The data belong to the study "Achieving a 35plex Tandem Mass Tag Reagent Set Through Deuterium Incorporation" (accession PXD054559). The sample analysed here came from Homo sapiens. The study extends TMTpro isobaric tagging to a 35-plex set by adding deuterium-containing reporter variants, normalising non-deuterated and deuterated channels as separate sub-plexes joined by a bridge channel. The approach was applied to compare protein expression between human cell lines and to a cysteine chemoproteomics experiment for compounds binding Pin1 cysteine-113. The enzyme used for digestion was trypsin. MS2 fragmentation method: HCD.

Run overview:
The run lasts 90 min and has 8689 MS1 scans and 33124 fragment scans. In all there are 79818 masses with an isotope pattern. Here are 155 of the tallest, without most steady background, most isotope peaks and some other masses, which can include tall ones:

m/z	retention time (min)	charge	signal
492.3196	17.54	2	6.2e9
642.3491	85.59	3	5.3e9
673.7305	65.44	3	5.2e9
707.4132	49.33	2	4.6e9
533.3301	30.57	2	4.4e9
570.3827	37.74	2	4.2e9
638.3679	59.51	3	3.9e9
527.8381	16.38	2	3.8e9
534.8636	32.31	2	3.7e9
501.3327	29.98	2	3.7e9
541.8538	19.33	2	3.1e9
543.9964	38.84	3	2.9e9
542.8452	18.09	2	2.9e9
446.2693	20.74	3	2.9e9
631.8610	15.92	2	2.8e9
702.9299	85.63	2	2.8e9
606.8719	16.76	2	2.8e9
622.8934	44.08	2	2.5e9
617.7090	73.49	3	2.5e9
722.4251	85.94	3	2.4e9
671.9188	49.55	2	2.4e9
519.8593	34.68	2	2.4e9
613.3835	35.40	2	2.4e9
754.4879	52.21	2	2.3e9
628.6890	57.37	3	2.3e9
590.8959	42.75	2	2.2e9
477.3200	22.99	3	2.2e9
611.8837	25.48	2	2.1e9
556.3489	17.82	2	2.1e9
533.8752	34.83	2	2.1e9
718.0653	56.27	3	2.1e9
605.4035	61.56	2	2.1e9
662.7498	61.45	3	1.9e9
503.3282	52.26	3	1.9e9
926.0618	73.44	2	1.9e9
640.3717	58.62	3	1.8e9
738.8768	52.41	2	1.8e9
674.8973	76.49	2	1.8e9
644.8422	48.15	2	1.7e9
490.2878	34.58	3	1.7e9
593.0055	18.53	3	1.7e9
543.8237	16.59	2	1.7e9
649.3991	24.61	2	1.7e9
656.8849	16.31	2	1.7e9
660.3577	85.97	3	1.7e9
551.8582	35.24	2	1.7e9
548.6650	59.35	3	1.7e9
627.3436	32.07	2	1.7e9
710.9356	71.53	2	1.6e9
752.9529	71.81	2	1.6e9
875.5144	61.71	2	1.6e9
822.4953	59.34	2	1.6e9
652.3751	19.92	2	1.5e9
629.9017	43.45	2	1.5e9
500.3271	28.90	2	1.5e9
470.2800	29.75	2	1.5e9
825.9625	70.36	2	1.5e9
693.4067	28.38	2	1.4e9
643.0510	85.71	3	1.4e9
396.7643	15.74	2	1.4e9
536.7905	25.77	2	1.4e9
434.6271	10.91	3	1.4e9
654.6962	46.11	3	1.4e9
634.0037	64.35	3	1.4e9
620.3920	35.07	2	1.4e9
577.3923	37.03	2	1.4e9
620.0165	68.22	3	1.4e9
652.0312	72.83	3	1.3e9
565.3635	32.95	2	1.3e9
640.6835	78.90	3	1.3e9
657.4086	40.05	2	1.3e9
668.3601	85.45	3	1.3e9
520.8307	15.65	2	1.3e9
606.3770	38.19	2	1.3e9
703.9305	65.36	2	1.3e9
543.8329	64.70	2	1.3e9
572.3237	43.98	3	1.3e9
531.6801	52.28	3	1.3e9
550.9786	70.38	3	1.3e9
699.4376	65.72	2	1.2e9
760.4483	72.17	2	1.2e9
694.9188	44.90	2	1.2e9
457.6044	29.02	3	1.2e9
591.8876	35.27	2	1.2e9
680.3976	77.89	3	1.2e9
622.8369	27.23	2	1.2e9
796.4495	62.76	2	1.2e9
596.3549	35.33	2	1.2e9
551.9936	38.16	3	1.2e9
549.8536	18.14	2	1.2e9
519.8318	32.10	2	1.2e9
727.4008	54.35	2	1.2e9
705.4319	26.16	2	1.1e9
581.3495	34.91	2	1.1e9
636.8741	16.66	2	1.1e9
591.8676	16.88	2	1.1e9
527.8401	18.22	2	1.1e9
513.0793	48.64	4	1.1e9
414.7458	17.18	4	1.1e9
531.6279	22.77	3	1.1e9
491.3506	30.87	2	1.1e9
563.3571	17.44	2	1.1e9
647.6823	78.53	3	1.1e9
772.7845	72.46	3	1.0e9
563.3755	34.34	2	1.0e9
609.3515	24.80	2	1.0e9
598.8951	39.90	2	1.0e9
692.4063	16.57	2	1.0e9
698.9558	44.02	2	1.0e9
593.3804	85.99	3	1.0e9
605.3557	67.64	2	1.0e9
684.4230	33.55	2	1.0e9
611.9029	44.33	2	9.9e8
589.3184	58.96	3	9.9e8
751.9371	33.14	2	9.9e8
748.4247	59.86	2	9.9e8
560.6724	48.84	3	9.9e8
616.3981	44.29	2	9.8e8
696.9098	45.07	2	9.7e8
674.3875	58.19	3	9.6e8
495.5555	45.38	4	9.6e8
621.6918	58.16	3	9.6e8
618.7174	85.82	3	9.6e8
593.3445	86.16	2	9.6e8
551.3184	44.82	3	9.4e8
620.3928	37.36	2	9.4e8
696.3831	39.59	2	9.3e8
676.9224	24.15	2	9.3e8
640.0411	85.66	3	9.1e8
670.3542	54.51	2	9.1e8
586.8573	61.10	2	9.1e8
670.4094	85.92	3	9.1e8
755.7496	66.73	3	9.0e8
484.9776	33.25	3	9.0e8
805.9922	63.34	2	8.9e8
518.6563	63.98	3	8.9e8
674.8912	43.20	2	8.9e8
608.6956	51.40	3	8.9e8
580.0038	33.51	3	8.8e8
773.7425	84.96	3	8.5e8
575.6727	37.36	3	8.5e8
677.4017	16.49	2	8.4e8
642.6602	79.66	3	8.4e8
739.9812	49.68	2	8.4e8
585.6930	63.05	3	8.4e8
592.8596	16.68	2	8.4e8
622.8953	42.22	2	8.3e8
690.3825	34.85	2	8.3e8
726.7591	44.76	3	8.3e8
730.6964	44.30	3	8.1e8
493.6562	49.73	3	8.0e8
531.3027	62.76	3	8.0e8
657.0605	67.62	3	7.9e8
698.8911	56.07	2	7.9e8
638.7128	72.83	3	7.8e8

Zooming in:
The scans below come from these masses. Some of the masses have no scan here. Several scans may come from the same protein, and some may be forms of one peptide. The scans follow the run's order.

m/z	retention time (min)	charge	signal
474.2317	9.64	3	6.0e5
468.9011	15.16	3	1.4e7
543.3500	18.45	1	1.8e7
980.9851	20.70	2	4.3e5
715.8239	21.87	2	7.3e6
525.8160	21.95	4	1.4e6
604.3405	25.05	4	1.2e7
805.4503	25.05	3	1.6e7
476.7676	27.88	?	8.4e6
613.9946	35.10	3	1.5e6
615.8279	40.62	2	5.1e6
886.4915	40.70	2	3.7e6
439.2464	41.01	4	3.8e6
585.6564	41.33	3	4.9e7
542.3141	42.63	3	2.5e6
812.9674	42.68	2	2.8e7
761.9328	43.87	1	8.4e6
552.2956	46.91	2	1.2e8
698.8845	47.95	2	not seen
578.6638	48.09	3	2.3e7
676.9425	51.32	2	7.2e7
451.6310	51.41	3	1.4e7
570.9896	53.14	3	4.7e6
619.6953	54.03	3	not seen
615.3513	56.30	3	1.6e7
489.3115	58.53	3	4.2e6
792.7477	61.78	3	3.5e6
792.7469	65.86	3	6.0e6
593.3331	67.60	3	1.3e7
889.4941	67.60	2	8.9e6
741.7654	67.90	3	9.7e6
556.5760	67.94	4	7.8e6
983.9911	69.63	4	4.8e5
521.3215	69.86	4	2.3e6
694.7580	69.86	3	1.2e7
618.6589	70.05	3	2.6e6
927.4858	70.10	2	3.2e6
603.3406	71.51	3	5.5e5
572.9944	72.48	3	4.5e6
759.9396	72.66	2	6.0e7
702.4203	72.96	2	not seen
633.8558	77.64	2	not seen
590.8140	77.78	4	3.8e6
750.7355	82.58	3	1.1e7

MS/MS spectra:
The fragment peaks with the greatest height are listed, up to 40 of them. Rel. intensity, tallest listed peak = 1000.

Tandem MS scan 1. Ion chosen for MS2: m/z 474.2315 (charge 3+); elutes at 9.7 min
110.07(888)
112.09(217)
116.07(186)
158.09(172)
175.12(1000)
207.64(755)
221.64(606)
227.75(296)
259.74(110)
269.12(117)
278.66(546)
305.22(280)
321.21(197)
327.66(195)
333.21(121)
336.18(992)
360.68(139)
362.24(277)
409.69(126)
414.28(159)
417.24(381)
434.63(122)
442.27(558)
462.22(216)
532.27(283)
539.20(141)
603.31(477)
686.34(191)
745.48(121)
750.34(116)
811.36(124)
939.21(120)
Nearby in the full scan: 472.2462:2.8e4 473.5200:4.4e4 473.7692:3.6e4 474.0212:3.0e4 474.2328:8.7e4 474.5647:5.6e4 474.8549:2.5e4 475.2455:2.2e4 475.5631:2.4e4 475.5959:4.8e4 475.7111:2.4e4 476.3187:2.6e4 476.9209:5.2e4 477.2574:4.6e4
Proposed sequence: (+304.21)-HNDM(+15.99)ADLER
Reliability: 99%
From: Serine palmitoyltransferase 1 (SPTLC1, O15269)
Ions assigned: {"175.12": "y1", "417.24": "y3", "532.27": "y4", "603.31": "y5", "750.34": "y6", "442.27": "b1", "221.64": "b1^2", "278.66": "b2^2", "336.18": "b3^2", "409.69": "b4^2", "158.09": "y1-17", "686.34": "y6-64", "327.66": "b3-17^2", "414.28": "a1", "110.07": "immonium H", "112.09": "immonium R-17", "305.22": "cleaved tag"}

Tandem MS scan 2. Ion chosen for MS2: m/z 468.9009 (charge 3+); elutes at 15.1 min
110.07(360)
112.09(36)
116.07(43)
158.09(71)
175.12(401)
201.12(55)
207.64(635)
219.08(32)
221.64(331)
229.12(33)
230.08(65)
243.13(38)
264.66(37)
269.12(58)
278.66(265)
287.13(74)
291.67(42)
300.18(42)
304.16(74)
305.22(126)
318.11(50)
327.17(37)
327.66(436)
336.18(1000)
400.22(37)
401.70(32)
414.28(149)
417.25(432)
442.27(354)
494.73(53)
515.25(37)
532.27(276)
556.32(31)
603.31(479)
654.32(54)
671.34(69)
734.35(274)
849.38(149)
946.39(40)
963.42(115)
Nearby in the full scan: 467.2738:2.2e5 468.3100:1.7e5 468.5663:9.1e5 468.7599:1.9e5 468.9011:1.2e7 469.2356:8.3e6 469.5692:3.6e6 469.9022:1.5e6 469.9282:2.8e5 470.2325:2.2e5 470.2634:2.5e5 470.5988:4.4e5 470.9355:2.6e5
Against scan 1, this peptide measures about 15.99 Da lighter. Recurring here: that scan's b1, b1^2, b2^2, b3^2, y1, y3, y4 and y5. Shifted by that mass, divided by the ion's charge: scan 1's b4^2 to 401.70, y6 to 734.35.
Proposed sequence: (+304.21)-HNDMADLER
Reliability: 99%
From: Serine palmitoyltransferase 1 (SPTLC1, O15269)
Ions assigned: {"175.12": "y1", "304.16": "y2", "417.25": "y3", "532.27": "y4", "603.31": "y5", "734.35": "y6", "849.38": "y7", "963.42": "y8", "442.27": "b1", "221.64": "b1^2", "556.32": "b2", "278.66": "b2^2", "671.34": "b3", "336.18": "b3^2", "401.70": "b4^2", "494.73": "b6^2", "158.09": "y1-17", "287.13": "y2-17", "400.22": "y3-17", "515.25": "y4-17", "946.39": "y8-17", "654.32": "b3-17", "327.17": "b3-18^2", "327.66": "b3-17^2", "414.28": "a1", "201.12": "internal-DL-28", "229.12": "internal-DL", "230.08": "internal-ND", "243.13": "internal-LE", "318.11": "internal-DMA", "110.07": "immonium H", "112.09": "immonium R-17", "305.22": "cleaved tag"}

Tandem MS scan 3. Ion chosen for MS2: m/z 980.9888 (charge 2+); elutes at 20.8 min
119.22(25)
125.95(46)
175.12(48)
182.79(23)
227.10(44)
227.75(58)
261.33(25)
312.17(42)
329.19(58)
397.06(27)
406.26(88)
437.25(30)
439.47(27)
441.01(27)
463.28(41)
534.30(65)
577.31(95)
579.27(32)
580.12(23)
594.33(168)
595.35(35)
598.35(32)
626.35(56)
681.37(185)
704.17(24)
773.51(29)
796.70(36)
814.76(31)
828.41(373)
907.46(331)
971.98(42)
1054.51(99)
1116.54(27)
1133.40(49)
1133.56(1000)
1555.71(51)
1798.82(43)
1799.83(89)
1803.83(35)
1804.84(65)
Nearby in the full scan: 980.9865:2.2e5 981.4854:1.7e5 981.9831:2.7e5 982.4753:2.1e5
Proposed sequence: (+304.21)-TGYSDPEPESPPAPGR
Reliability: 99%
From: Lipase maturation factor 1 (LMF1, Q96S06)
Ions assigned: {"175.12": "y1", "329.19": "y3", "594.33": "y6", "681.37": "y7", "907.46": "y9", "1133.56": "y11", "1555.71": "y15", "406.26": "b1", "463.28": "b2", "626.35": "b3", "828.41": "b5", "1054.51": "b7", "312.17": "y3-17", "577.31": "y6-17", "1116.54": "y11-17", "598.35": "a3", "971.98": "parent-18^2", "227.10": "internal-PE", "579.27": "internal-PESPPA"}

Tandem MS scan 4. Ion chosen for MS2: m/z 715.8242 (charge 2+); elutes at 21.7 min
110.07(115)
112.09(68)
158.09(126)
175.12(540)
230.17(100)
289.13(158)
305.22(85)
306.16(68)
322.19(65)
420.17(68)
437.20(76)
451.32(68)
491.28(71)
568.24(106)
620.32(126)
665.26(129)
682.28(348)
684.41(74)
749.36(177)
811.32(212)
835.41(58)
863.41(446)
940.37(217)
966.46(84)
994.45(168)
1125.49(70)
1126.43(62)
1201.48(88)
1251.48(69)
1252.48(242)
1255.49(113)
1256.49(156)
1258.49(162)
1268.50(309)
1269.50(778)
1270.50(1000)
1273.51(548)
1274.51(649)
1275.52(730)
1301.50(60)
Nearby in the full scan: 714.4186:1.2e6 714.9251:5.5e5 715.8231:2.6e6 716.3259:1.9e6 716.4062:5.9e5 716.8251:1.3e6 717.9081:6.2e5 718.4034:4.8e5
Proposed sequence: (+304.21)-GEEENMMMR
Reliability: 99%
From: Probable ATP-dependent RNA helicase DDX20 (DDX20, Q9UHI6)
Ions assigned: {"175.12": "y1", "306.16": "y2", "437.20": "y3", "568.24": "y4", "682.28": "y5", "811.32": "y6", "940.37": "y7", "491.28": "b2", "620.32": "b3", "749.36": "b4", "863.41": "b5", "994.45": "b6", "1125.49": "b7", "158.09": "y1-17", "289.13": "y2-17", "420.17": "y3-17", "665.26": "y5-17", "835.41": "a5", "966.46": "a6", "112.09": "immonium R-17", "305.22": "cleaved tag"}

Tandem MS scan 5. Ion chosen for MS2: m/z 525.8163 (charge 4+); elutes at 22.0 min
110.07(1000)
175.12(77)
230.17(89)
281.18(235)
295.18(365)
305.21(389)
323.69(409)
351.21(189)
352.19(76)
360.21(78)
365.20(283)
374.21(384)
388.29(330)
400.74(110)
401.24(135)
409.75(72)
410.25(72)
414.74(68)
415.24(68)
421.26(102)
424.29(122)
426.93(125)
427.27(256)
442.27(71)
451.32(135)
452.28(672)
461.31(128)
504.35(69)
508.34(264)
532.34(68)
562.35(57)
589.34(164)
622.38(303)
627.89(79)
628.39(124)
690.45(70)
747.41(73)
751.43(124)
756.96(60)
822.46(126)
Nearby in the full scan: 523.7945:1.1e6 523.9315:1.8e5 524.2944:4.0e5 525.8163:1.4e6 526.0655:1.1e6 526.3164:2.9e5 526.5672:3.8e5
Proposed sequence: (+304.21)-FHGTVK(+304.21)AENGK(+304.21)
Reliability: 99%
From: Glyceraldehyde-3-phosphate dehydrogenase (GAPDH, P04406)
Ions assigned: {"451.32": "y1", "508.34": "y2", "622.38": "y3", "751.43": "y4", "822.46": "y5", "627.89": "y6^2", "452.28": "b1", "589.34": "b2", "295.18": "b2^2", "323.69": "b3^2", "747.41": "b4", "374.21": "b4^2", "426.93": "b6^3", "365.20": "b4-18^2", "414.74": "b5-18^2", "424.29": "a1", "504.35": "internal-K(+304.21)A", "690.45": "internal-GTVK(+304.21)", "110.07": "immonium H", "305.21": "cleaved tag", "415.24": "b5-18^2 isotope"}

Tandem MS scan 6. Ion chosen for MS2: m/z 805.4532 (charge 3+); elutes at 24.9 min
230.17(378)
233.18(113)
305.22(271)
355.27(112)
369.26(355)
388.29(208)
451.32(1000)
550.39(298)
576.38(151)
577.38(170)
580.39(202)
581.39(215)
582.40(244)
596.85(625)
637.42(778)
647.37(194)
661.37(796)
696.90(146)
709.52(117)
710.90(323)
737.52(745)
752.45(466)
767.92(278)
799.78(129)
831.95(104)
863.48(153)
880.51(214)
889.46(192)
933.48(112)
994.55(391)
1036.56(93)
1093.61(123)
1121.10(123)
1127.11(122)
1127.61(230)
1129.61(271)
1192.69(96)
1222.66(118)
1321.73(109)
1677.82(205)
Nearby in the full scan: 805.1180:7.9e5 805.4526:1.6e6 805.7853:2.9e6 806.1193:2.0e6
Proposed sequence: (+304.21)-K(+304.21)PNEDEVNQDSVK(+304.21)
Reliability: 99%
From: Uncharacterized protein KIAA1143 (KIAA1143, Q96AT1)
Ions assigned: {"451.32": "y1", "550.39": "y2", "637.42": "y3", "752.45": "y4", "880.51": "y5", "994.55": "y6", "1222.66": "y8", "1677.82": "y12", "737.52": "b1", "369.26": "b1^2", "1192.69": "b5", "596.85": "b5^2", "1321.73": "b6", "661.37": "b6^2", "710.90": "b7^2", "767.92": "b8^2", "831.95": "b9^2", "889.46": "b10^2", "863.48": "y5-17", "709.52": "a1", "799.78": "parent-17^3", "305.22": "cleaved tag"}

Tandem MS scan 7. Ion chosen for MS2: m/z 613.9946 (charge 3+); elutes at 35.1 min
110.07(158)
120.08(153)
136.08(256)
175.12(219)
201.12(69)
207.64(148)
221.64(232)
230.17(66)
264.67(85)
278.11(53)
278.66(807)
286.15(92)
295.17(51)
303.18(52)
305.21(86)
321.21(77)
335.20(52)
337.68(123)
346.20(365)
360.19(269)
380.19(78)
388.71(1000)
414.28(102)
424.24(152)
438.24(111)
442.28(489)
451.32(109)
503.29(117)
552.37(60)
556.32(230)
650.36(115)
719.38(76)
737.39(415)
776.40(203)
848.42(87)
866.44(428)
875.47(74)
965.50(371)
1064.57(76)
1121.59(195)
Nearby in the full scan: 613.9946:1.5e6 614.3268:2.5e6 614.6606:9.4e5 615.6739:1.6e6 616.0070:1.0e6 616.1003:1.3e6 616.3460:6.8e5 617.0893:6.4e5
Proposed sequence: (+304.21)-HNYGVVESFTVQR
Reliability: 99%
From: HLA class II histocompatibility antigen, DRB1 beta chain (HLA-DRB1, P01911)
Ions assigned: {"175.12": "y1", "303.18": "y2", "503.29": "y4", "650.36": "y5", "737.39": "y6", "866.44": "y7", "965.50": "y8", "1064.57": "y9", "1121.59": "y10", "442.28": "b1", "221.64": "b1^2", "556.32": "b2", "278.66": "b2^2", "719.38": "b3", "360.19": "b3^2", "776.40": "b4", "388.71": "b4^2", "875.47": "b5", "438.24": "b5^2", "286.15": "y2-17", "848.42": "y7-18", "380.19": "b4-17^2", "414.28": "a1", "201.12": "internal-TV", "278.11": "internal-NY", "110.07": "immonium H", "120.08": "immonium F", "136.08": "immonium Y", "305.21": "cleaved tag"}

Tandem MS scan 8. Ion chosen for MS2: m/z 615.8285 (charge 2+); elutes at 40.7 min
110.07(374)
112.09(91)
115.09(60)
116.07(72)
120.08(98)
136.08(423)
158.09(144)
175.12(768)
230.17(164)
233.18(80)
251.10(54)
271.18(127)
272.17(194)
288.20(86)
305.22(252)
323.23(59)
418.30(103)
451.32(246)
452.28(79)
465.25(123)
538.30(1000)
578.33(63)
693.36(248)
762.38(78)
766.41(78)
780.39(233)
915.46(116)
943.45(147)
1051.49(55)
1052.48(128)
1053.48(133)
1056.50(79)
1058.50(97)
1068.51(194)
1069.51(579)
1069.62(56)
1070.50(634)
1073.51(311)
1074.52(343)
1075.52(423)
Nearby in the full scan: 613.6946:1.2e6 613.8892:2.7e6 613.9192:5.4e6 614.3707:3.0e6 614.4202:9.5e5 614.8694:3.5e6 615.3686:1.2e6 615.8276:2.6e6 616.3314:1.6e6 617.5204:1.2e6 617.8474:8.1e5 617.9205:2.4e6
Proposed sequence: (+304.21)-C(+57.02)LDSYLR
Reliability: 99%
From: Activating signal cointegrator 1 complex subunit 2 (ASCC2, Q9H1I8)
Ions assigned: {"175.12": "y1", "288.20": "y2", "538.30": "y4", "766.41": "y6", "465.25": "b1", "578.33": "b2", "693.36": "b3", "780.39": "b4", "943.45": "b5", "158.09": "y1-17", "271.18": "y2-17", "762.38": "b4-18", "915.46": "a5", "251.10": "internal-SY", "112.09": "immonium R-17", "136.08": "immonium Y", "305.22": "cleaved tag"}

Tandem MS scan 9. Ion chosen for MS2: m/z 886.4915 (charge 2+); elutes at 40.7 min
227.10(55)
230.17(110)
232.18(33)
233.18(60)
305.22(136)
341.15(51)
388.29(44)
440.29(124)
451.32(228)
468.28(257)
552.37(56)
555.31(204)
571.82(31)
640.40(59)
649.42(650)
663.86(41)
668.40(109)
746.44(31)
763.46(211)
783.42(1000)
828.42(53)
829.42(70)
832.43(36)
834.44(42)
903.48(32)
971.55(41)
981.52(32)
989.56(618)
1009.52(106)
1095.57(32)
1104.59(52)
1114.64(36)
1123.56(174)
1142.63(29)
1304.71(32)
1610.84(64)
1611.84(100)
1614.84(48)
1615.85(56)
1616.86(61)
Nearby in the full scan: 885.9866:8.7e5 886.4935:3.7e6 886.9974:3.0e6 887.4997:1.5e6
Proposed sequence: (+304.21)-YSLDPENPTK(+304.21)
Reliability: 99%
From: Large ribosomal subunit protein uL22 (RPL17, P18621)
Ions assigned: {"451.32": "y1", "552.37": "y2", "649.42": "y3", "763.46": "y4", "989.56": "y6", "1104.59": "y7", "1304.71": "y9", "468.28": "b1", "555.31": "b2", "668.40": "b3", "783.42": "b4", "1009.52": "b6", "1123.56": "b7", "746.44": "y4-17", "971.55": "y6-18", "440.29": "a1", "640.40": "a3", "981.52": "a6", "1095.57": "a7", "227.10": "internal-PE", "341.15": "internal-PEN", "305.22": "cleaved tag"}

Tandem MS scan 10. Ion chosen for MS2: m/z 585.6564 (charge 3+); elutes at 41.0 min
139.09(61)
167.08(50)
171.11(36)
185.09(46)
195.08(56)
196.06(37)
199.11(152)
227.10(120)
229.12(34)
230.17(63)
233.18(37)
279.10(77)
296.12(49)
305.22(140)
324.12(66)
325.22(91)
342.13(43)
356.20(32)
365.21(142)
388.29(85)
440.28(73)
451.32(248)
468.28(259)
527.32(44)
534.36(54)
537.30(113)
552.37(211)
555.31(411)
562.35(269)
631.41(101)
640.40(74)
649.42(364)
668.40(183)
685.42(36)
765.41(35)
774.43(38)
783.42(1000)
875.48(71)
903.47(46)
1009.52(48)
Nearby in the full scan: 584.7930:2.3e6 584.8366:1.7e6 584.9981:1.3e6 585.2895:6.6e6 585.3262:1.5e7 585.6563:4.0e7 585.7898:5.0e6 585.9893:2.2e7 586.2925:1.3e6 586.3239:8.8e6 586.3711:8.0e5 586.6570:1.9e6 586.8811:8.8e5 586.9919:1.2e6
Relative to scan 9, this peptide measures about 17.02 Da lighter. Shared peaks include scan 9's b1, b2, b3, b4, b6, y1, y2 and y3.
Proposed sequence: (+304.21)-YSLDPEN(-17.03)PTK(+304.21)
Reliability: 90%
From: Large ribosomal subunit protein uL22 (RPL17, P18621)
Ions assigned: {"451.32": "y1", "552.37": "y2", "649.42": "y3", "325.22": "y3^2", "875.48": "y5", "468.28": "b1", "555.31": "b2", "668.40": "b3", "783.42": "b4", "1009.52": "b6", "534.36": "y2-18", "631.41": "y3-18", "365.21": "y4-17^2", "537.30": "b2-18", "765.41": "b4-18", "440.28": "a1", "527.32": "a2", "640.40": "a3", "167.08": "internal-N(-17.03)P-28", "171.11": "internal-PT-28", "195.08": "internal-N(-17.03)P", "199.11": "internal-PT", "227.10": "internal-PE", "229.12": "internal-LD", "296.12": "internal-N(-17.03)PT", "324.12": "internal-PEN(-17.03)", "342.13": "internal-DPE", "305.22": "cleaved tag"}

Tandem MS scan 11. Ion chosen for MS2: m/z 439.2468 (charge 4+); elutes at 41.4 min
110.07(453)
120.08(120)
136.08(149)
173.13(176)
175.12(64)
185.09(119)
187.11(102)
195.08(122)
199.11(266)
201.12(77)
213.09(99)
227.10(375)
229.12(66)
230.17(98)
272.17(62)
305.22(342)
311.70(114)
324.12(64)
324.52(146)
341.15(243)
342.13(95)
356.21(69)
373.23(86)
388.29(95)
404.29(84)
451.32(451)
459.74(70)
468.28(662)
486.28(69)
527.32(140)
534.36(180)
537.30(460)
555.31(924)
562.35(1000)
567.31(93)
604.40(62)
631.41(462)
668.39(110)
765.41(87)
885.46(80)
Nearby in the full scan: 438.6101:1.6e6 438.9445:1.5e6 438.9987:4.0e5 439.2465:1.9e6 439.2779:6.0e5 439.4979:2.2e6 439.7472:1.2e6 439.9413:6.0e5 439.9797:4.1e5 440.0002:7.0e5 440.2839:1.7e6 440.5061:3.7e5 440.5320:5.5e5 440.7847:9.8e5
Compared with scan 9, the neutral mass is about 18.01 Da lighter. Shared peaks include scan 9's b1, b2, b3 and y1. Moved by the same mass: that scan's y2 to 534.36, y3 to 631.41.
Proposed sequence: (+304.21)-YSLDPENPT(-18.01)K(+304.21)
Reliability: 90%
From: Large ribosomal subunit protein uL22 (RPL17, P18621)
Ions assigned: {"451.32": "y1", "534.36": "y2", "631.41": "y3", "373.23": "y4^2", "486.28": "y6^2", "468.28": "b1", "555.31": "b2", "668.39": "b3", "537.30": "b2-18", "765.41": "b4-18", "527.32": "a2", "173.13": "internal-SL-28", "185.09": "internal-DP-28", "199.11": "internal-PE-28", "201.12": "internal-SL", "213.09": "internal-DP", "227.10": "internal-PE", "229.12": "internal-LD", "324.12": "internal-DPE-18", "341.15": "internal-PEN", "342.13": "internal-DPE", "136.08": "immonium Y", "305.22": "cleaved tag"}

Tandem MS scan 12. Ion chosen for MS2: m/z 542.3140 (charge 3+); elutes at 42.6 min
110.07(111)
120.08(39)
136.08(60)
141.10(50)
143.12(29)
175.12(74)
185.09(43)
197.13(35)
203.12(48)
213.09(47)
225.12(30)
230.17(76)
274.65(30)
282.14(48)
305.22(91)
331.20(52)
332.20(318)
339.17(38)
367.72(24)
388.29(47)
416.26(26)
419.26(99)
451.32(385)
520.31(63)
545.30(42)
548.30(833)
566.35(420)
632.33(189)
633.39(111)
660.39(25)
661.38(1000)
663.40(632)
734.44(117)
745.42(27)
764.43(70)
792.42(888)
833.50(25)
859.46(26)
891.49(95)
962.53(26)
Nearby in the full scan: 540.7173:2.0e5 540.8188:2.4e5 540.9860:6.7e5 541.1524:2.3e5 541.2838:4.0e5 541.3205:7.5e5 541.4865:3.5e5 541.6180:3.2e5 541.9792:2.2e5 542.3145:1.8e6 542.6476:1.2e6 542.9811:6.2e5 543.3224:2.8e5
Proposed sequence: (+304.21)-NEIMVAPDK(+304.21)
Reliability: 99%
From: Dynein light chain roadblock-type 1 (DYNLRB1, Q9NP97)
Ions assigned: {"451.32": "y1", "566.35": "y2", "663.40": "y3", "332.20": "y3^2", "734.44": "y4", "367.72": "y4^2", "833.50": "y5", "419.26": "b1", "548.30": "b2", "661.38": "b3", "792.42": "b4", "891.49": "b5", "962.53": "b6", "520.31": "a2", "633.39": "a3", "764.43": "a4", "185.09": "internal-PD-28", "213.09": "internal-PD", "305.22": "cleaved tag"}

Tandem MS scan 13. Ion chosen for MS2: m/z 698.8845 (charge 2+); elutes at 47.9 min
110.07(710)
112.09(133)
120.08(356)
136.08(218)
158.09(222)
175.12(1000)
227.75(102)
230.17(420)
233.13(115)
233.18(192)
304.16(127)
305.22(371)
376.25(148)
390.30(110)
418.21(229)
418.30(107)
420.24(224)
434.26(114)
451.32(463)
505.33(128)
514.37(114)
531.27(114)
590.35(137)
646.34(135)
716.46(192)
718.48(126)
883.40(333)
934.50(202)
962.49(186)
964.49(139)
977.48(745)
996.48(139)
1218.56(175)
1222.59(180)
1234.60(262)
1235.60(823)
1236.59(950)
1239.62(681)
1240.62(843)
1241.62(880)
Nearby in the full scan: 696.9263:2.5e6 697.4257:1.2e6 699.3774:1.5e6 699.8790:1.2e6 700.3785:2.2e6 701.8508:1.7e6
Proposed sequence: (+304.21)-AMC(+57.02)SEIILR
Reliability: 99%
From: GPI alpha-1,4-mannosyltransferase I, stabilizing subunit (PIGX, Q8TBF5)
Ions assigned: {"175.12": "y1", "514.37": "y4", "376.25": "b1", "883.40": "b5", "996.48": "b6", "158.09": "y1-17", "112.09": "immonium R-17", "305.22": "cleaved tag"}

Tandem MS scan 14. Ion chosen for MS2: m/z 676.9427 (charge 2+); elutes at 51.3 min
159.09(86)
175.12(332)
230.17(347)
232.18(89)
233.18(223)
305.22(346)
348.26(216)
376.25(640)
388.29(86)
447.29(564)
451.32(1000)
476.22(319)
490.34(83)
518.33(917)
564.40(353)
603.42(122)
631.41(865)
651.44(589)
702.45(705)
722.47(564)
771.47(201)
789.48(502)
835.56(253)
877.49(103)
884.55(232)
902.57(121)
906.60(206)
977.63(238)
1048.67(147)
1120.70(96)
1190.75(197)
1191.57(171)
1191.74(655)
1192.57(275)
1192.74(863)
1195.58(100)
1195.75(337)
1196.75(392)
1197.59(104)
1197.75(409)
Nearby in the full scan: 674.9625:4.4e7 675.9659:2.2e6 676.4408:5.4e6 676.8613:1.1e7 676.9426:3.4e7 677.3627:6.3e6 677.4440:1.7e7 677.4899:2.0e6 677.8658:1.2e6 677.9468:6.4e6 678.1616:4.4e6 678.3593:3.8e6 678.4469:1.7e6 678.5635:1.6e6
Proposed sequence: (+304.21)-AAALASLK(+304.21)
Reliability: 99%
From: Serine palmitoyltransferase 1 (SPTLC1, O15269)
Ions assigned: {"451.32": "y1", "564.40": "y2", "651.44": "y3", "722.47": "y4", "835.56": "y5", "906.60": "y6", "977.63": "y7", "376.25": "b1", "447.29": "b2", "518.33": "b3", "631.41": "b4", "702.45": "b5", "789.48": "b6", "902.57": "b7", "771.47": "b6-18", "884.55": "b7-18", "348.26": "a1", "490.34": "a3", "603.42": "a4", "305.22": "cleaved tag"}

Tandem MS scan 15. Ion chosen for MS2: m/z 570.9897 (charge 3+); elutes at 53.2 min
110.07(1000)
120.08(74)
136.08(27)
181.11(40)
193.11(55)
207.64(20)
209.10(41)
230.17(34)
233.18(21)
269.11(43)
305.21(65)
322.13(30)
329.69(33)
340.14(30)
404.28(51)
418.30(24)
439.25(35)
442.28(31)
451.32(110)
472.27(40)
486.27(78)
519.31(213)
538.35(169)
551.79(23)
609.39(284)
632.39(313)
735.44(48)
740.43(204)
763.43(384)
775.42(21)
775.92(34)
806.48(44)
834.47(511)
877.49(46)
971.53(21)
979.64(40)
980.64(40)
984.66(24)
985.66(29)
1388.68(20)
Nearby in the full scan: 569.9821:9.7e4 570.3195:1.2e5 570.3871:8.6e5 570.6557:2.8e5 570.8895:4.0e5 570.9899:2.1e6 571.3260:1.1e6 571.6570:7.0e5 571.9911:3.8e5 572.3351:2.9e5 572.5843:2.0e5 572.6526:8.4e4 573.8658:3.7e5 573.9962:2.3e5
Proposed sequence: (+304.21)-VDLMAHMASK(+304.21)
Reliability: 99%
From: Glyceraldehyde-3-phosphate dehydrogenase (GAPDH, P04406)
Ions assigned: {"451.32": "y1", "538.35": "y2", "609.39": "y3", "740.43": "y4", "877.49": "y5", "439.25": "y5^2", "404.28": "b1", "519.31": "b2", "632.39": "b3", "763.43": "b4", "834.47": "b5", "971.53": "b6", "486.27": "b6^2", "551.79": "b7^2", "735.44": "a4", "806.48": "a5", "181.11": "internal-AH-28", "209.10": "internal-AH", "269.11": "internal-HM", "340.14": "internal-MAH", "110.07": "immonium H", "305.21": "cleaved tag"}

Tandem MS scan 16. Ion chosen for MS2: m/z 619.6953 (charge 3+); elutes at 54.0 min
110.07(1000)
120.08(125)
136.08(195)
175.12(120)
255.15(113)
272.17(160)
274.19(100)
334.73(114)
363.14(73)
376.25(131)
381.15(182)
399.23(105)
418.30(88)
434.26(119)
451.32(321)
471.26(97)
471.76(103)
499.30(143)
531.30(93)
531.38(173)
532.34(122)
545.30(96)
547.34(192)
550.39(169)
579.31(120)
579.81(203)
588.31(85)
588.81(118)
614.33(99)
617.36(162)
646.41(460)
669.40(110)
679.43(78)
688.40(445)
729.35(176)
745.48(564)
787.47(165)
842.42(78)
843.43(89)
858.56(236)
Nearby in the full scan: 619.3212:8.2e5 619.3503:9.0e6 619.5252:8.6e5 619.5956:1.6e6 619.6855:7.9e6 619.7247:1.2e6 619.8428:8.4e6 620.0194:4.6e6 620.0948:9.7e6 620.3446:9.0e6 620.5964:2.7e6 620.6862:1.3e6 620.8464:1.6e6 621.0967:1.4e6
Proposed sequence: (+304.21)-APSGAVLDYEVK(+304.21)
Reliability: 99%
From: Ephrin type-B receptor 4 (EPHB4, P54760)
Ions assigned: {"451.32": "y1", "550.39": "y2", "679.43": "y3", "376.25": "b1", "617.36": "b4", "688.40": "b5", "787.47": "b6", "532.34": "a3", "136.08": "immonium Y"}

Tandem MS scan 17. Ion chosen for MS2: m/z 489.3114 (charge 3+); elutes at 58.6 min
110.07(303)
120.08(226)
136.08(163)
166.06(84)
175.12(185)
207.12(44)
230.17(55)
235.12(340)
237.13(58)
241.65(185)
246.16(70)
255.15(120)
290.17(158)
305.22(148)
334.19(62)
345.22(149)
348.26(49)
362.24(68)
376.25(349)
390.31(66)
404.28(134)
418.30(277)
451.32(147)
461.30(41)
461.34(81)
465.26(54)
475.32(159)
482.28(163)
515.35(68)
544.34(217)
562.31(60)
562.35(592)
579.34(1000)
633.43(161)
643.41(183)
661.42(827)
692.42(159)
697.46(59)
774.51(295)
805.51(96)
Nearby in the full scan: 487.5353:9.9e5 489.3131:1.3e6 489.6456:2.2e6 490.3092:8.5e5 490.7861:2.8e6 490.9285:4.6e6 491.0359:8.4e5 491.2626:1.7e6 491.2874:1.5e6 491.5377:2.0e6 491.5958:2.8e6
Proposed sequence: (+304.21)-GLSVIIPHVAR
Reliability: 99%
From: Leucine-rich repeat-containing protein 14 (LRRC14, Q15048)
Ions assigned: {"175.12": "y1", "246.16": "y2", "345.22": "y3", "482.28": "y4", "241.65": "y4^2", "579.34": "y5", "290.17": "y5^2", "692.42": "y6", "805.51": "y7", "362.24": "b1", "475.32": "b2", "562.35": "b3", "661.42": "b4", "774.51": "b5", "465.26": "y4-17", "562.31": "y5-17", "544.34": "b3-18", "643.41": "b4-18", "633.43": "a4", "207.12": "internal-PH-28", "235.12": "internal-PH", "237.13": "internal-HV", "334.19": "internal-PHV", "110.07": "immonium H", "305.22": "cleaved tag"}

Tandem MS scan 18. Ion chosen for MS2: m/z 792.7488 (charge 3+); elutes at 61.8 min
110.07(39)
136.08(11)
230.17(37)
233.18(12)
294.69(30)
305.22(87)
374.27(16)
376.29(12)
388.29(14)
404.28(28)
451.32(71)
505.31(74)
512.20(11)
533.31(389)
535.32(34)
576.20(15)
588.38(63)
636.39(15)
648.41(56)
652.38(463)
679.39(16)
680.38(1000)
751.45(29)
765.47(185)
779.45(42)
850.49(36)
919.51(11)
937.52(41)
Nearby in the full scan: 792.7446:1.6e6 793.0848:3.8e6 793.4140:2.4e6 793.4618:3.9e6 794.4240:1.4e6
Proposed sequence: (+304.21)-VMLMASPSM(+15.99)EDLYHK(+304.21)
Reliability: 99%
From: Cell division cycle and apoptosis regulator protein 1 (CCAR1, Q8IX12)
Ions assigned: {"451.32": "y1", "588.38": "y2", "294.69": "y2^2", "751.45": "y3", "404.28": "b1", "535.32": "b2", "648.41": "b3", "779.45": "b4", "850.49": "b5", "937.52": "b6", "919.51": "b6-18", "376.29": "a1", "110.07": "immonium H", "136.08": "immonium Y", "305.22": "cleaved tag"}

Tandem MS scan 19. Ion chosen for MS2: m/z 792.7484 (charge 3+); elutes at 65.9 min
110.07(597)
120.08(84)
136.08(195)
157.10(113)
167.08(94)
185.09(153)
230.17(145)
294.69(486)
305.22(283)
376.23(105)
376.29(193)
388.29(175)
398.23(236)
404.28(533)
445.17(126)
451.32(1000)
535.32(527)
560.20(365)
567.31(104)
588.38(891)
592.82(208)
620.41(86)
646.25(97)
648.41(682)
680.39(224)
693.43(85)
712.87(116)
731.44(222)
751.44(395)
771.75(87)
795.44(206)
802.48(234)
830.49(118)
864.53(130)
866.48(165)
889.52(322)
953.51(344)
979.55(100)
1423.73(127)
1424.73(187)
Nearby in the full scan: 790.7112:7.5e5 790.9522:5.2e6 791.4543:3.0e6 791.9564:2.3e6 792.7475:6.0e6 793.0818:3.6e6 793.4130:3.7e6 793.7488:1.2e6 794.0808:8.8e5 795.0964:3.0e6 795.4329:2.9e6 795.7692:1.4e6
The same precursor as scan 18, but 4 min later. A modification may sit on another residue here, which would move the fragments between the two sites. Recurring here: that scan's b1, b2, b3, y1, y2, y2^2 and y3.
Proposed sequence: (+304.21)-VMLM(+15.99)ASPSMEDLYHK(+304.21)
Reliability: 99%
From: Cell division cycle and apoptosis regulator protein 1 (CCAR1, Q8IX12)
Ions assigned: {"451.32": "y1", "588.38": "y2", "294.69": "y2^2", "751.44": "y3", "376.23": "y3^2", "864.53": "y4", "979.55": "y5", "1423.73": "y9", "404.28": "b1", "535.32": "b2", "648.41": "b3", "795.44": "b4", "866.48": "b5", "953.51": "b6", "731.44": "b4-64", "802.48": "b5-64", "889.52": "b6-64", "376.29": "a1", "620.41": "a3", "157.10": "internal-SP-28", "167.08": "internal-SP-18", "185.09": "internal-SP", "445.17": "internal-PSME", "560.20": "internal-PSMED", "110.07": "immonium H", "136.08": "immonium Y", "305.22": "cleaved tag", "1424.73": "y9 isotope"}

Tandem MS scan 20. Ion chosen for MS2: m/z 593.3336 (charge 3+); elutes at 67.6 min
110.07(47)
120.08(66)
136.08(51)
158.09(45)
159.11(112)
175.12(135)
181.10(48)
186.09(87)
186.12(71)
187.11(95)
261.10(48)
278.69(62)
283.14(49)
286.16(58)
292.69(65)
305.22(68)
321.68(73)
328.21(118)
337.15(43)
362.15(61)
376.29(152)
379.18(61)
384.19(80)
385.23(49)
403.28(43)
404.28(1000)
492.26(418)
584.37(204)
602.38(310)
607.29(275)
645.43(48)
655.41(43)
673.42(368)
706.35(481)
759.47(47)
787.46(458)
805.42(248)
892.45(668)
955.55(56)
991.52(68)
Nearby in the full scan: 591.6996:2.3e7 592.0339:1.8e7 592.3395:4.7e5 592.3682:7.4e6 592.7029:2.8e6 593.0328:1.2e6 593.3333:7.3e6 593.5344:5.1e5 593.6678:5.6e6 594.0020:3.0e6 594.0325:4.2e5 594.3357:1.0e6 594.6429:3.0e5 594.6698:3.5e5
Proposed sequence: (+304.21)-VPTANVSVVDLTCR
Reliability: 99%
From: Glyceraldehyde-3-phosphate dehydrogenase (GAPDH, P04406)
Ions assigned: {"175.12": "y1", "379.18": "y3", "492.26": "y4", "607.29": "y5", "706.35": "y6", "805.42": "y7", "892.45": "y8", "991.52": "y9", "404.28": "b1", "602.38": "b3", "673.42": "b4", "787.46": "b5", "158.09": "y1-17", "261.10": "y2-17", "362.15": "y3-17", "584.37": "b3-18", "655.41": "b4-18", "955.55": "b7-18", "376.29": "a1", "645.43": "a4", "759.47": "a5", "159.11": "internal-VS-28", "186.09": "internal-AN", "187.11": "internal-VS", "384.19": "internal-PTAN", "305.22": "cleaved tag"}

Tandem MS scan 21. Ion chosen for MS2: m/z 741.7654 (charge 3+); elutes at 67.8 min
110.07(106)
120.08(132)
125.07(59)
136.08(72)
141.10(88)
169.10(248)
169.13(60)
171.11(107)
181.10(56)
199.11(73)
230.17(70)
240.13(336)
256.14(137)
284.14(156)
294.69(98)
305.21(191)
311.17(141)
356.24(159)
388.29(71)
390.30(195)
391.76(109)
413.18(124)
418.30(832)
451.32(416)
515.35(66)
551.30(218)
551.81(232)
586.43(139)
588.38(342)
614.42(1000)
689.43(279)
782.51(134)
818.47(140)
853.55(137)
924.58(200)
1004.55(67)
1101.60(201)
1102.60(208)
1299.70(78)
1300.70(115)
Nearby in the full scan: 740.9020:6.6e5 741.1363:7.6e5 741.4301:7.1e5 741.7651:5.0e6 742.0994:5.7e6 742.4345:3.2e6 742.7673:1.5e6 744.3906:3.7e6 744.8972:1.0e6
Proposed sequence: (+304.21)-LPVPAAAPTPWETHK(+304.21)
Reliability: 99%
From: Transducin beta-like protein 3 (TBL3, Q12788)
Ions assigned: {"451.32": "y1", "588.38": "y2", "294.69": "y2^2", "689.43": "y3", "818.47": "y4", "1004.55": "y5", "1101.60": "y6", "551.30": "y6^2", "1299.70": "y8", "418.30": "b1", "515.35": "b2", "614.42": "b3", "782.51": "b5", "853.55": "b6", "924.58": "b7", "390.30": "a1", "586.43": "a3", "141.10": "internal-PA-28", "169.10": "internal-PA", "171.11": "internal-PT-28", "181.10": "internal-PT-18", "199.11": "internal-PT", "240.13": "internal-PAA", "256.14": "internal-PW-28", "284.14": "internal-PW", "311.17": "internal-PAAA", "413.18": "internal-PWE", "110.07": "immonium H", "305.21": "cleaved tag", "551.81": "y6^2 isotope", "1102.60": "y6 isotope", "1300.70": "y8 isotope"}

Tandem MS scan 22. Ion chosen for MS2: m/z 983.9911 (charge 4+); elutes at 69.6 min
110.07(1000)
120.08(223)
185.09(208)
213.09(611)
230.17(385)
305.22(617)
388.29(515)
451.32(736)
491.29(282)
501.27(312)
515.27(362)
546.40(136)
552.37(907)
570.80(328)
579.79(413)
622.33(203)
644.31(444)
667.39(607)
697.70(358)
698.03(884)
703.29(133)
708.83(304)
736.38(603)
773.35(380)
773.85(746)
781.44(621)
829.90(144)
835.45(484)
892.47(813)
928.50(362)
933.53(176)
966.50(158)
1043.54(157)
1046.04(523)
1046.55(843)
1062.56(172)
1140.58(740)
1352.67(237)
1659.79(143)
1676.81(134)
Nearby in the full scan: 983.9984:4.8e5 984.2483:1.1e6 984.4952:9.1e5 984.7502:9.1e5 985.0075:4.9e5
Proposed sequence: (+304.21)-WMNVGHEEEELK(+304.21)PYTEPDPDFNDTK(+304.21)
Reliability: 99%
From: Serine/threonine-protein kinase MARK1 (MARK1, Q9P0L2)
Ions assigned: {"451.32": "y1", "552.37": "y2", "667.39": "y3", "781.44": "y4", "928.50": "y5", "1043.54": "y6", "1140.58": "y7", "570.80": "y7^2", "1352.67": "y9", "491.29": "b1", "622.33": "b2", "736.38": "b3", "835.45": "b4", "892.47": "b5", "515.27": "b6^2", "579.79": "b7^2", "644.31": "b8^2", "708.83": "b9^2", "773.35": "b10^2", "829.90": "b11^2", "1046.04": "b12^2", "697.70": "b12^3", "185.09": "internal-PD-28", "213.09": "internal-PD", "546.40": "internal-LK(+304.21)", "703.29": "internal-PYTEPD", "110.07": "immonium H", "120.08": "immonium F", "305.22": "cleaved tag", "698.03": "b12^3 isotope", "1046.55": "b12^2 isotope"}

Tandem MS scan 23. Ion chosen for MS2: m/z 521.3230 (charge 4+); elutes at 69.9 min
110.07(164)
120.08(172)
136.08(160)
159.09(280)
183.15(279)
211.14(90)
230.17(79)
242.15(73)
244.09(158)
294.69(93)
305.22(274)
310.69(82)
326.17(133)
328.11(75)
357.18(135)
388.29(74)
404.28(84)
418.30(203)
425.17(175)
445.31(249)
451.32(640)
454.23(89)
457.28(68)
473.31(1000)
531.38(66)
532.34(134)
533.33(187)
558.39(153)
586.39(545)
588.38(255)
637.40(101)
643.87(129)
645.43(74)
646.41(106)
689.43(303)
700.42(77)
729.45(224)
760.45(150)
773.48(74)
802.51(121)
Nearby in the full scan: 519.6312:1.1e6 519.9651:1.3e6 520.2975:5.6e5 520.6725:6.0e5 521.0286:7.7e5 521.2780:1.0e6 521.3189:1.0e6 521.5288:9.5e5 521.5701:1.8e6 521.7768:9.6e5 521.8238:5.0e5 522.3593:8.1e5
Proposed sequence: (+304.21)-PALPLDQLQITHK(+304.21)
Reliability: 99%
From: Activating signal cointegrator 1 complex subunit 2 (ASCC2, Q9H1I8)
Ions assigned: {"451.32": "y1", "588.38": "y2", "294.69": "y2^2", "689.43": "y3", "802.51": "y4", "643.87": "y8^2", "700.42": "y9^2", "473.31": "b2", "586.39": "b3", "457.28": "y5-17^2", "445.31": "a2", "558.39": "a3", "183.15": "internal-LP-28", "211.14": "internal-LP", "242.15": "internal-QL", "244.09": "internal-DQ", "326.17": "internal-PLD", "357.18": "internal-LDQ", "454.23": "internal-PLDQ", "110.07": "immonium H", "305.22": "cleaved tag"}

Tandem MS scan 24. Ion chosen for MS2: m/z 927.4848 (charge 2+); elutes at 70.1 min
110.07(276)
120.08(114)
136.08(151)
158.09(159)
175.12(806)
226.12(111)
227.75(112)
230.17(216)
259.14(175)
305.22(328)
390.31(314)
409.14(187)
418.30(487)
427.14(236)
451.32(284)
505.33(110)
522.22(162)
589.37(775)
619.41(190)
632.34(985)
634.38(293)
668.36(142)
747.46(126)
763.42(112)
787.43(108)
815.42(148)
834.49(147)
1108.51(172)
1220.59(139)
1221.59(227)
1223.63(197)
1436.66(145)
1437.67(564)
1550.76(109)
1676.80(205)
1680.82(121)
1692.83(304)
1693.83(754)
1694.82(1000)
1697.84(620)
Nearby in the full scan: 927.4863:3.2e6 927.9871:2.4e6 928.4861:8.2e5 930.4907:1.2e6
Proposed sequence: (+304.21)-ISELSLC(+57.02)DLAGSER
Reliability: 99%
From: Kinesin-like protein KIF20A (KIF20A, O95235)
Ions assigned: {"175.12": "y1", "632.34": "y6", "1220.59": "y11", "1436.66": "y13", "418.30": "b1", "505.33": "b2", "634.38": "b3", "747.46": "b4", "834.49": "b5", "158.09": "y1-17", "390.31": "a1", "305.22": "cleaved tag"}

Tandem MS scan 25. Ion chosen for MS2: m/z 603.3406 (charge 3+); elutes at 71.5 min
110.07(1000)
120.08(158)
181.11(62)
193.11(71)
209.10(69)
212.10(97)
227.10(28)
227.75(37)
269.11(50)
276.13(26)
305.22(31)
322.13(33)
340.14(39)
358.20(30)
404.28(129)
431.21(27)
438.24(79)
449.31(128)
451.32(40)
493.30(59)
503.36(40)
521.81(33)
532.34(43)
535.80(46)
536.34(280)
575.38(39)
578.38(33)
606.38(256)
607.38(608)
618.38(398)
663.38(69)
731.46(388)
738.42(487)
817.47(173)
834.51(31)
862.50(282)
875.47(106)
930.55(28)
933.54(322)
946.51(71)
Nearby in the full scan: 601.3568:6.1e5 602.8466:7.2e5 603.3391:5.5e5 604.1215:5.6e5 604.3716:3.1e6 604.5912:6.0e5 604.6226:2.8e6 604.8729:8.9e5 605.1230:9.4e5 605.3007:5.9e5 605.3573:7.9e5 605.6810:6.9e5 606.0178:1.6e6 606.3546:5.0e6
Proposed sequence: (+304.21)-VVDLMAHM(+15.99)AS(-18.01)K(+304.21)
Reliability: 90%
From: Glyceraldehyde-3-phosphate dehydrogenase (GAPDH, P04406)
Ions assigned: {"451.32": "y1", "738.42": "y4", "875.47": "y5", "438.24": "y5^2", "946.51": "y6", "404.28": "b1", "503.36": "b2", "618.38": "b3", "731.46": "b4", "862.50": "b5", "933.54": "b6", "535.80": "b7^2", "834.51": "a5", "181.11": "internal-AH-28", "209.10": "internal-AH", "340.14": "internal-MAH", "110.07": "immonium H", "305.22": "cleaved tag"}

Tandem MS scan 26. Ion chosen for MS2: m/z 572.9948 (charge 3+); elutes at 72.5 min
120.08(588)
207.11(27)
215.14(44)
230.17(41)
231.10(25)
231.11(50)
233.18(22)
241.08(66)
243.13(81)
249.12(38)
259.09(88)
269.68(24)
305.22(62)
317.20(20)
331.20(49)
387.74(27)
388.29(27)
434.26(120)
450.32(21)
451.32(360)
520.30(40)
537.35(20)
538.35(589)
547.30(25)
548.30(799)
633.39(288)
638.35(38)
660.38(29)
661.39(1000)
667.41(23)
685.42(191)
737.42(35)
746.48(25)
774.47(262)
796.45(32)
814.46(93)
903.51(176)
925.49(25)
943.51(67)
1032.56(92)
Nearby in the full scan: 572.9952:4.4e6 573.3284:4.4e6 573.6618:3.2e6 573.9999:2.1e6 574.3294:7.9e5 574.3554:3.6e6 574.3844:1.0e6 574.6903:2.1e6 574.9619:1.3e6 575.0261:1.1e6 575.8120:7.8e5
Proposed sequence: (+304.21)-ENILEEFSK(+304.21)
Reliability: 99%
From: Heterogeneous nuclear ribonucleoprotein R (HNRNPR, O43390)
Ions assigned: {"451.32": "y1", "538.35": "y2", "269.68": "y2^2", "685.42": "y3", "814.46": "y4", "943.51": "y5", "434.26": "b1", "548.30": "b2", "661.39": "b3", "774.47": "b4", "903.51": "b5", "1032.56": "b6", "667.41": "y3-18", "796.45": "y4-18", "925.49": "y5-18", "520.30": "a2", "633.39": "a3", "746.48": "a4", "215.14": "internal-LE-28", "231.10": "internal-EE-28", "241.08": "internal-EE-18", "243.13": "internal-LE", "259.09": "internal-EE", "120.08": "immonium F", "305.22": "cleaved tag"}

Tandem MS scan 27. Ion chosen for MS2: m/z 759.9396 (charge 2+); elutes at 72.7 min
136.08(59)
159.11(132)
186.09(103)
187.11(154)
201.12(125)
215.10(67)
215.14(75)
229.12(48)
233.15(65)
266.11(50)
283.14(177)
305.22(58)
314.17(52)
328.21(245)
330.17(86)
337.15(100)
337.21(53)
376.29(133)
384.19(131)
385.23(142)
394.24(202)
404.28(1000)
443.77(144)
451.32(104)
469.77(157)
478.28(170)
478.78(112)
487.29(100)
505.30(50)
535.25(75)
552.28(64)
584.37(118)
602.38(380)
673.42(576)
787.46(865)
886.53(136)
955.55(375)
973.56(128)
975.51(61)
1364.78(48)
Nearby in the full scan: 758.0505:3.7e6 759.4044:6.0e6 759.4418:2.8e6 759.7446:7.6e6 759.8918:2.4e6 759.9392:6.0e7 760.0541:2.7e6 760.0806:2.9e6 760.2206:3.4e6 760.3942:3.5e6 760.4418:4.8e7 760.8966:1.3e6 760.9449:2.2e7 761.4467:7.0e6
Relative to scan 20, the neutral mass is about 259.11 Da lighter. The peaks in common include that scan's b1, b3, b4 and b5. Shifted by that mass: that scan's y4 to 233.15 (y2 here).
Proposed sequence: (+304.21)-VPTANVSVVDLT
Reliability: 99%
From: Glyceraldehyde-3-phosphate dehydrogenase (GAPDH, P04406)
Ions assigned: {"233.15": "y2", "404.28": "b1", "602.38": "b3", "673.42": "b4", "787.46": "b5", "886.53": "b6", "973.56": "b7", "215.14": "y2-18", "330.17": "y3-18", "584.37": "b3-18", "955.55": "b7-18", "376.29": "a1", "159.11": "internal-VS-28", "186.09": "internal-AN", "187.11": "internal-VS", "201.12": "internal-DL-28", "215.10": "internal-VD", "229.12": "internal-DL", "314.17": "internal-VVD", "384.19": "internal-PTAN", "305.22": "cleaved tag"}

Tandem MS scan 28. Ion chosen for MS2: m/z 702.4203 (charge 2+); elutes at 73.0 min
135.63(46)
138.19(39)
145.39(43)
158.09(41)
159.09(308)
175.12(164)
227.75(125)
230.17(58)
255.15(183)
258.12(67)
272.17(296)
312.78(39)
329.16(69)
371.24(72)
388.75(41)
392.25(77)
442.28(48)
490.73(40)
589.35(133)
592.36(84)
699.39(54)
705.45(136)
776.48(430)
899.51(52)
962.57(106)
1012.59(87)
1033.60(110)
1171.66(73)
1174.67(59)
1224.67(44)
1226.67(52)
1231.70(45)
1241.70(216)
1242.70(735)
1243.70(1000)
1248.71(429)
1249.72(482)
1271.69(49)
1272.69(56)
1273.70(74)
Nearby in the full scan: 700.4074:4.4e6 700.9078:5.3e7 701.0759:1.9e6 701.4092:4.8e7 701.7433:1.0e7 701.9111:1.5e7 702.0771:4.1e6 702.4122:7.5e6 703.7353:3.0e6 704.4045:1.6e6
Proposed sequence: (+304.21)-SLSLAWAVPR
Reliability: 99%
From: Ephrin type-B receptor 4 (EPHB4, P54760)
Ions assigned: {"175.12": "y1", "272.17": "y2", "371.24": "y3", "442.28": "y4", "699.39": "y6", "899.51": "y8", "1012.59": "y9", "392.25": "b1", "592.36": "b3", "705.45": "b4", "776.48": "b5", "962.57": "b6", "1033.60": "b7", "158.09": "y1-17", "255.15": "y2-17", "329.16": "internal-AWA", "159.09": "immonium W"}

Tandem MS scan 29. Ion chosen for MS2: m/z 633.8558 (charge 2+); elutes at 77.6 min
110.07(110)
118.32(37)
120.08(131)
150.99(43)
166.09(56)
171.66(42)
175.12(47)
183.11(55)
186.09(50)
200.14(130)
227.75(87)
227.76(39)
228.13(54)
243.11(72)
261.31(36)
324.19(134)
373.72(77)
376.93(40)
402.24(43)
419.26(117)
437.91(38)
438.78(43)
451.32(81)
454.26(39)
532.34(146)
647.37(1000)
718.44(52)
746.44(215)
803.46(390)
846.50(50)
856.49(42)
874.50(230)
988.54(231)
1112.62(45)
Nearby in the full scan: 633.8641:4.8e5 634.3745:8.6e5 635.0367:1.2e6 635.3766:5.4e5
Proposed sequence: (+304.21)-NLDVGANIF
Reliability: 99%
From: Splicing factor 3B subunit 4 (SF3B4, Q15427)
Ions assigned: {"166.09": "y1", "419.26": "b1", "532.34": "b2", "647.37": "b3", "746.44": "b4", "803.46": "b5", "874.50": "b6", "988.54": "b7", "856.49": "b6-18", "718.44": "a4", "846.50": "a6", "186.09": "internal-AN", "200.14": "internal-NI-28", "228.13": "internal-NI", "243.11": "internal-GAN", "120.08": "immonium F"}

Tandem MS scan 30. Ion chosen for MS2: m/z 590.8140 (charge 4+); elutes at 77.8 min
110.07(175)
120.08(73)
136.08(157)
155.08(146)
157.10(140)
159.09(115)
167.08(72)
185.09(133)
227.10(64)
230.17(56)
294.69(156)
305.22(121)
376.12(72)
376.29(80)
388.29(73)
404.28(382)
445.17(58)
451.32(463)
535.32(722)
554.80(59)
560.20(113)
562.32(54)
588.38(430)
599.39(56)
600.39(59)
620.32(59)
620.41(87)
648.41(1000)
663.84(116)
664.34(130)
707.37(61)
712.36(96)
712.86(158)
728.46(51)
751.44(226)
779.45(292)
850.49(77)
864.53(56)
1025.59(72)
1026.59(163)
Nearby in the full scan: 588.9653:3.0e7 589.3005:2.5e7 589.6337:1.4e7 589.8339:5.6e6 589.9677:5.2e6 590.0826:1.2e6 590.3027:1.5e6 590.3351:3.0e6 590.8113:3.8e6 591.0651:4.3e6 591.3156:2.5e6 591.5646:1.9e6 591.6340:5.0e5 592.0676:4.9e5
Compared with scan 19, this peptide measures about 16.00 Da lighter. The peaks in common include scan 19's b1, b2, b3, y1, y2, y2^2, y3 and y4. Moved by the same mass: scan 19's b4 to 779.45, b5 to 850.49.
Proposed sequence: (+304.21)-VMLMASPSMEDLYHK(+304.21)
Reliability: 99%
From: Cell division cycle and apoptosis regulator protein 1 (CCAR1, Q8IX12)
Ions assigned: {"451.32": "y1", "588.38": "y2", "294.69": "y2^2", "751.44": "y3", "864.53": "y4", "554.80": "y6^2", "620.32": "y7^2", "663.84": "y8^2", "712.36": "y9^2", "404.28": "b1", "535.32": "b2", "648.41": "b3", "779.45": "b4", "850.49": "b5", "376.29": "a1", "620.41": "a3", "157.10": "internal-SP-28", "167.08": "internal-SP-18", "185.09": "internal-SP", "376.12": "internal-MED", "445.17": "internal-PSME", "560.20": "internal-PSMED", "110.07": "immonium H", "136.08": "immonium Y", "305.22": "cleaved tag", "664.34": "y8^2 isotope", "712.86": "y9^2 isotope"}

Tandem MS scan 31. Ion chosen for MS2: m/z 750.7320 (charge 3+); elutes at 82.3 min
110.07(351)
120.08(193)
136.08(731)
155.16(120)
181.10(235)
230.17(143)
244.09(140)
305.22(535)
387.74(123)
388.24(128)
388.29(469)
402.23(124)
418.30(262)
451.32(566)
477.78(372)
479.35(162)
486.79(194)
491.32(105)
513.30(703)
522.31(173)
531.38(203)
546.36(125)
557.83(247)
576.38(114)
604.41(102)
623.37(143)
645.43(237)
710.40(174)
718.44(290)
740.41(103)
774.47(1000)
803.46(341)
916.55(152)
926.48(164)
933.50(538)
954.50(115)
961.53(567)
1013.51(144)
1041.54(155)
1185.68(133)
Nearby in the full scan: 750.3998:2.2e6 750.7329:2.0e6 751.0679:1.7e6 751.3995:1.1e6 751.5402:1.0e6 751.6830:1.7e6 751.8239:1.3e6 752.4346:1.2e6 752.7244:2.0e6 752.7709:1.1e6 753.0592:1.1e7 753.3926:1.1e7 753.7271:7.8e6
Proposed sequence: (+304.21)-LQQELMTLMM(+15.99)SGDK(+304.21) isolated at M+1
Reliability: 35%
Runners-up: (+304.21)-LQQELMTLM(+15.99)MSGDK(+304.21) isolated at M+1 35%; (+304.21)-LQQELM(+15.99)TLMMSGDK(+304.21) isolated at M+1 25%
The site of the modification is ambiguous.
From: Ubiquitin-conjugating enzyme E2 C (UBE2C, O00762)
Ions assigned (top candidate): {"451.32": "y1", "623.37": "y3", "710.40": "y4", "418.30": "b1", "546.36": "b2", "803.46": "b4", "916.55": "b5", "305.22": "cleaved tag"}

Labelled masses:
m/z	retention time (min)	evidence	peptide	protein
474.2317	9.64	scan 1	(+304.21)-HNDM(+15.99)ADLER	SPTLC1
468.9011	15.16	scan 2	(+304.21)-HNDMADLER	SPTLC1
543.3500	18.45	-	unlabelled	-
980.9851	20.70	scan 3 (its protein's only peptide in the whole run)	(+304.21)-TGYSDPEPESPPAPGR	LMF1 (rests on one peptide)
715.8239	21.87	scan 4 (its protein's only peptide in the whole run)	(+304.21)-GEEENMMMR	DDX20 (rests on one peptide)
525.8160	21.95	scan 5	(+304.21)-FHGTVK(+304.21)AENGK(+304.21)	GAPDH
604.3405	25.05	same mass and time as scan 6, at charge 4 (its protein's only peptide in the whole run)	(+304.21)-K(+304.21)PNEDEVNQDSVK(+304.21)	KIAA1143 (rests on one peptide)
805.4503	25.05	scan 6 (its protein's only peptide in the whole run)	(+304.21)-K(+304.21)PNEDEVNQDSVK(+304.21)	KIAA1143 (rests on one peptide)
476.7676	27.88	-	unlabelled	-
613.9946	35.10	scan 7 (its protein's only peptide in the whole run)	(+304.21)-HNYGVVESFTVQR	HLA-DRB1 (rests on one peptide)
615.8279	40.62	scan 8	(+304.21)-C(+57.02)LDSYLR	ASCC2
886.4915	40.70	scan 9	(+304.21)-YSLDPENPTK(+304.21)	RPL17
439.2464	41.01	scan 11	(+304.21)-YSLDPENPT(-18.01)K(+304.21)	RPL17
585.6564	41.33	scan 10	(+304.21)-YSLDPEN(-17.03)PTK(+304.21)	RPL17
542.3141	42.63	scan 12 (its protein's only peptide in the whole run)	(+304.21)-NEIMVAPDK(+304.21)	DYNLRB1 (rests on one peptide)
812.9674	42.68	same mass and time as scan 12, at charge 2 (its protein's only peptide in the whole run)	(+304.21)-NEIMVAPDK(+304.21)	DYNLRB1 (rests on one peptide)
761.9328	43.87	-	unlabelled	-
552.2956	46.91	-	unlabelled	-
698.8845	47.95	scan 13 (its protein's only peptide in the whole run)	(+304.21)-AMC(+57.02)SEIILR	PIGX (rests on one peptide)
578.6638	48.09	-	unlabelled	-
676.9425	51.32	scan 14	(+304.21)-AAALASLK(+304.21)	SPTLC1
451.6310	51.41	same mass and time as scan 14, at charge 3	(+304.21)-AAALASLK(+304.21)	SPTLC1
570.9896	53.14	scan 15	(+304.21)-VDLMAHMASK(+304.21)	GAPDH
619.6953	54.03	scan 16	(+304.21)-APSGAVLDYEVK(+304.21)	EPHB4
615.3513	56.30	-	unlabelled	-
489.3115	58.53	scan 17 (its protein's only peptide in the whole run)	(+304.21)-GLSVIIPHVAR	LRRC14 (rests on one peptide)
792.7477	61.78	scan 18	(+304.21)-VMLMASPSM(+15.99)EDLYHK(+304.21)	CCAR1
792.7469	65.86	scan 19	(+304.21)-VMLM(+15.99)ASPSMEDLYHK(+304.21)	CCAR1
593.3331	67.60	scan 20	(+304.21)-VPTANVSVVDLTCR	GAPDH
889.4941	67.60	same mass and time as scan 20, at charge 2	(+304.21)-VPTANVSVVDLTCR	GAPDH
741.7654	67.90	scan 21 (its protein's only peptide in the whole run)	(+304.21)-LPVPAAAPTPWETHK(+304.21)	TBL3 (rests on one peptide)
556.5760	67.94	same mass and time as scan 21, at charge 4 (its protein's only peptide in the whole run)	(+304.21)-LPVPAAAPTPWETHK(+304.21)	TBL3 (rests on one peptide)
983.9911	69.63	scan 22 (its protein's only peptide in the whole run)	(+304.21)-WMNVGHEEEELK(+304.21)PYTEPDPDFNDTK(+304.21)	MARK1 (rests on one peptide)
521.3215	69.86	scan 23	(+304.21)-PALPLDQLQITHK(+304.21)	ASCC2
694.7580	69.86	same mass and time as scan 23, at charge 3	(+304.21)-PALPLDQLQITHK(+304.21)	ASCC2
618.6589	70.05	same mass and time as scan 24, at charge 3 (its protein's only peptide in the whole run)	(+304.21)-ISELSLC(+57.02)DLAGSER	KIF20A (rests on one peptide)
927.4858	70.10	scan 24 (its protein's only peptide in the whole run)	(+304.21)-ISELSLC(+57.02)DLAGSER	KIF20A (rests on one peptide)
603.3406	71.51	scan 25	(+304.21)-VVDLMAHM(+15.99)AS(-18.01)K(+304.21)	GAPDH
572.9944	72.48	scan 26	(+304.21)-ENILEEFSK(+304.21)	HNRNPR
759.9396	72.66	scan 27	(+304.21)-VPTANVSVVDLT	GAPDH
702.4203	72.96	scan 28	(+304.21)-SLSLAWAVPR	EPHB4
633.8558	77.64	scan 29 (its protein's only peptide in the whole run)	(+304.21)-NLDVGANIF	SF3B4 (rests on one peptide)
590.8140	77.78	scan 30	(+304.21)-VMLMASPSMEDLYHK(+304.21)	CCAR1
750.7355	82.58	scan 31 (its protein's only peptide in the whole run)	(+304.21)-LQQELMTLMM(+15.99)SGDK(+304.21) isolated at M+1 (site uncertain)	UBE2C (rests on one peptide)

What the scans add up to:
- Scans 1, 2 and 14: 2 peptides of Serine palmitoyltransferase 1 (SPTLC1, O15269). These scans cover residues 119-126 and 211-219 of its 473 residues.
- Scans 5, 15, 20, 25 and 27: 5 peptides of Glyceraldehyde-3-phosphate dehydrogenase (GAPDH, P04406). These scans cover residues 56-66, 235-248 and 324-334 of its 335 residues.
- Scans 8 and 23: 2 peptides of Activating signal cointegrator 1 complex subunit 2 (ASCC2, Q9H1I8). These scans cover residues 2-14 and 90-96 of its 757 residues.
- Scans 16 and 28: 2 peptides of Ephrin type-B receptor 4 (EPHB4, P54760). These scans cover residues 449-470 of its 987 residues.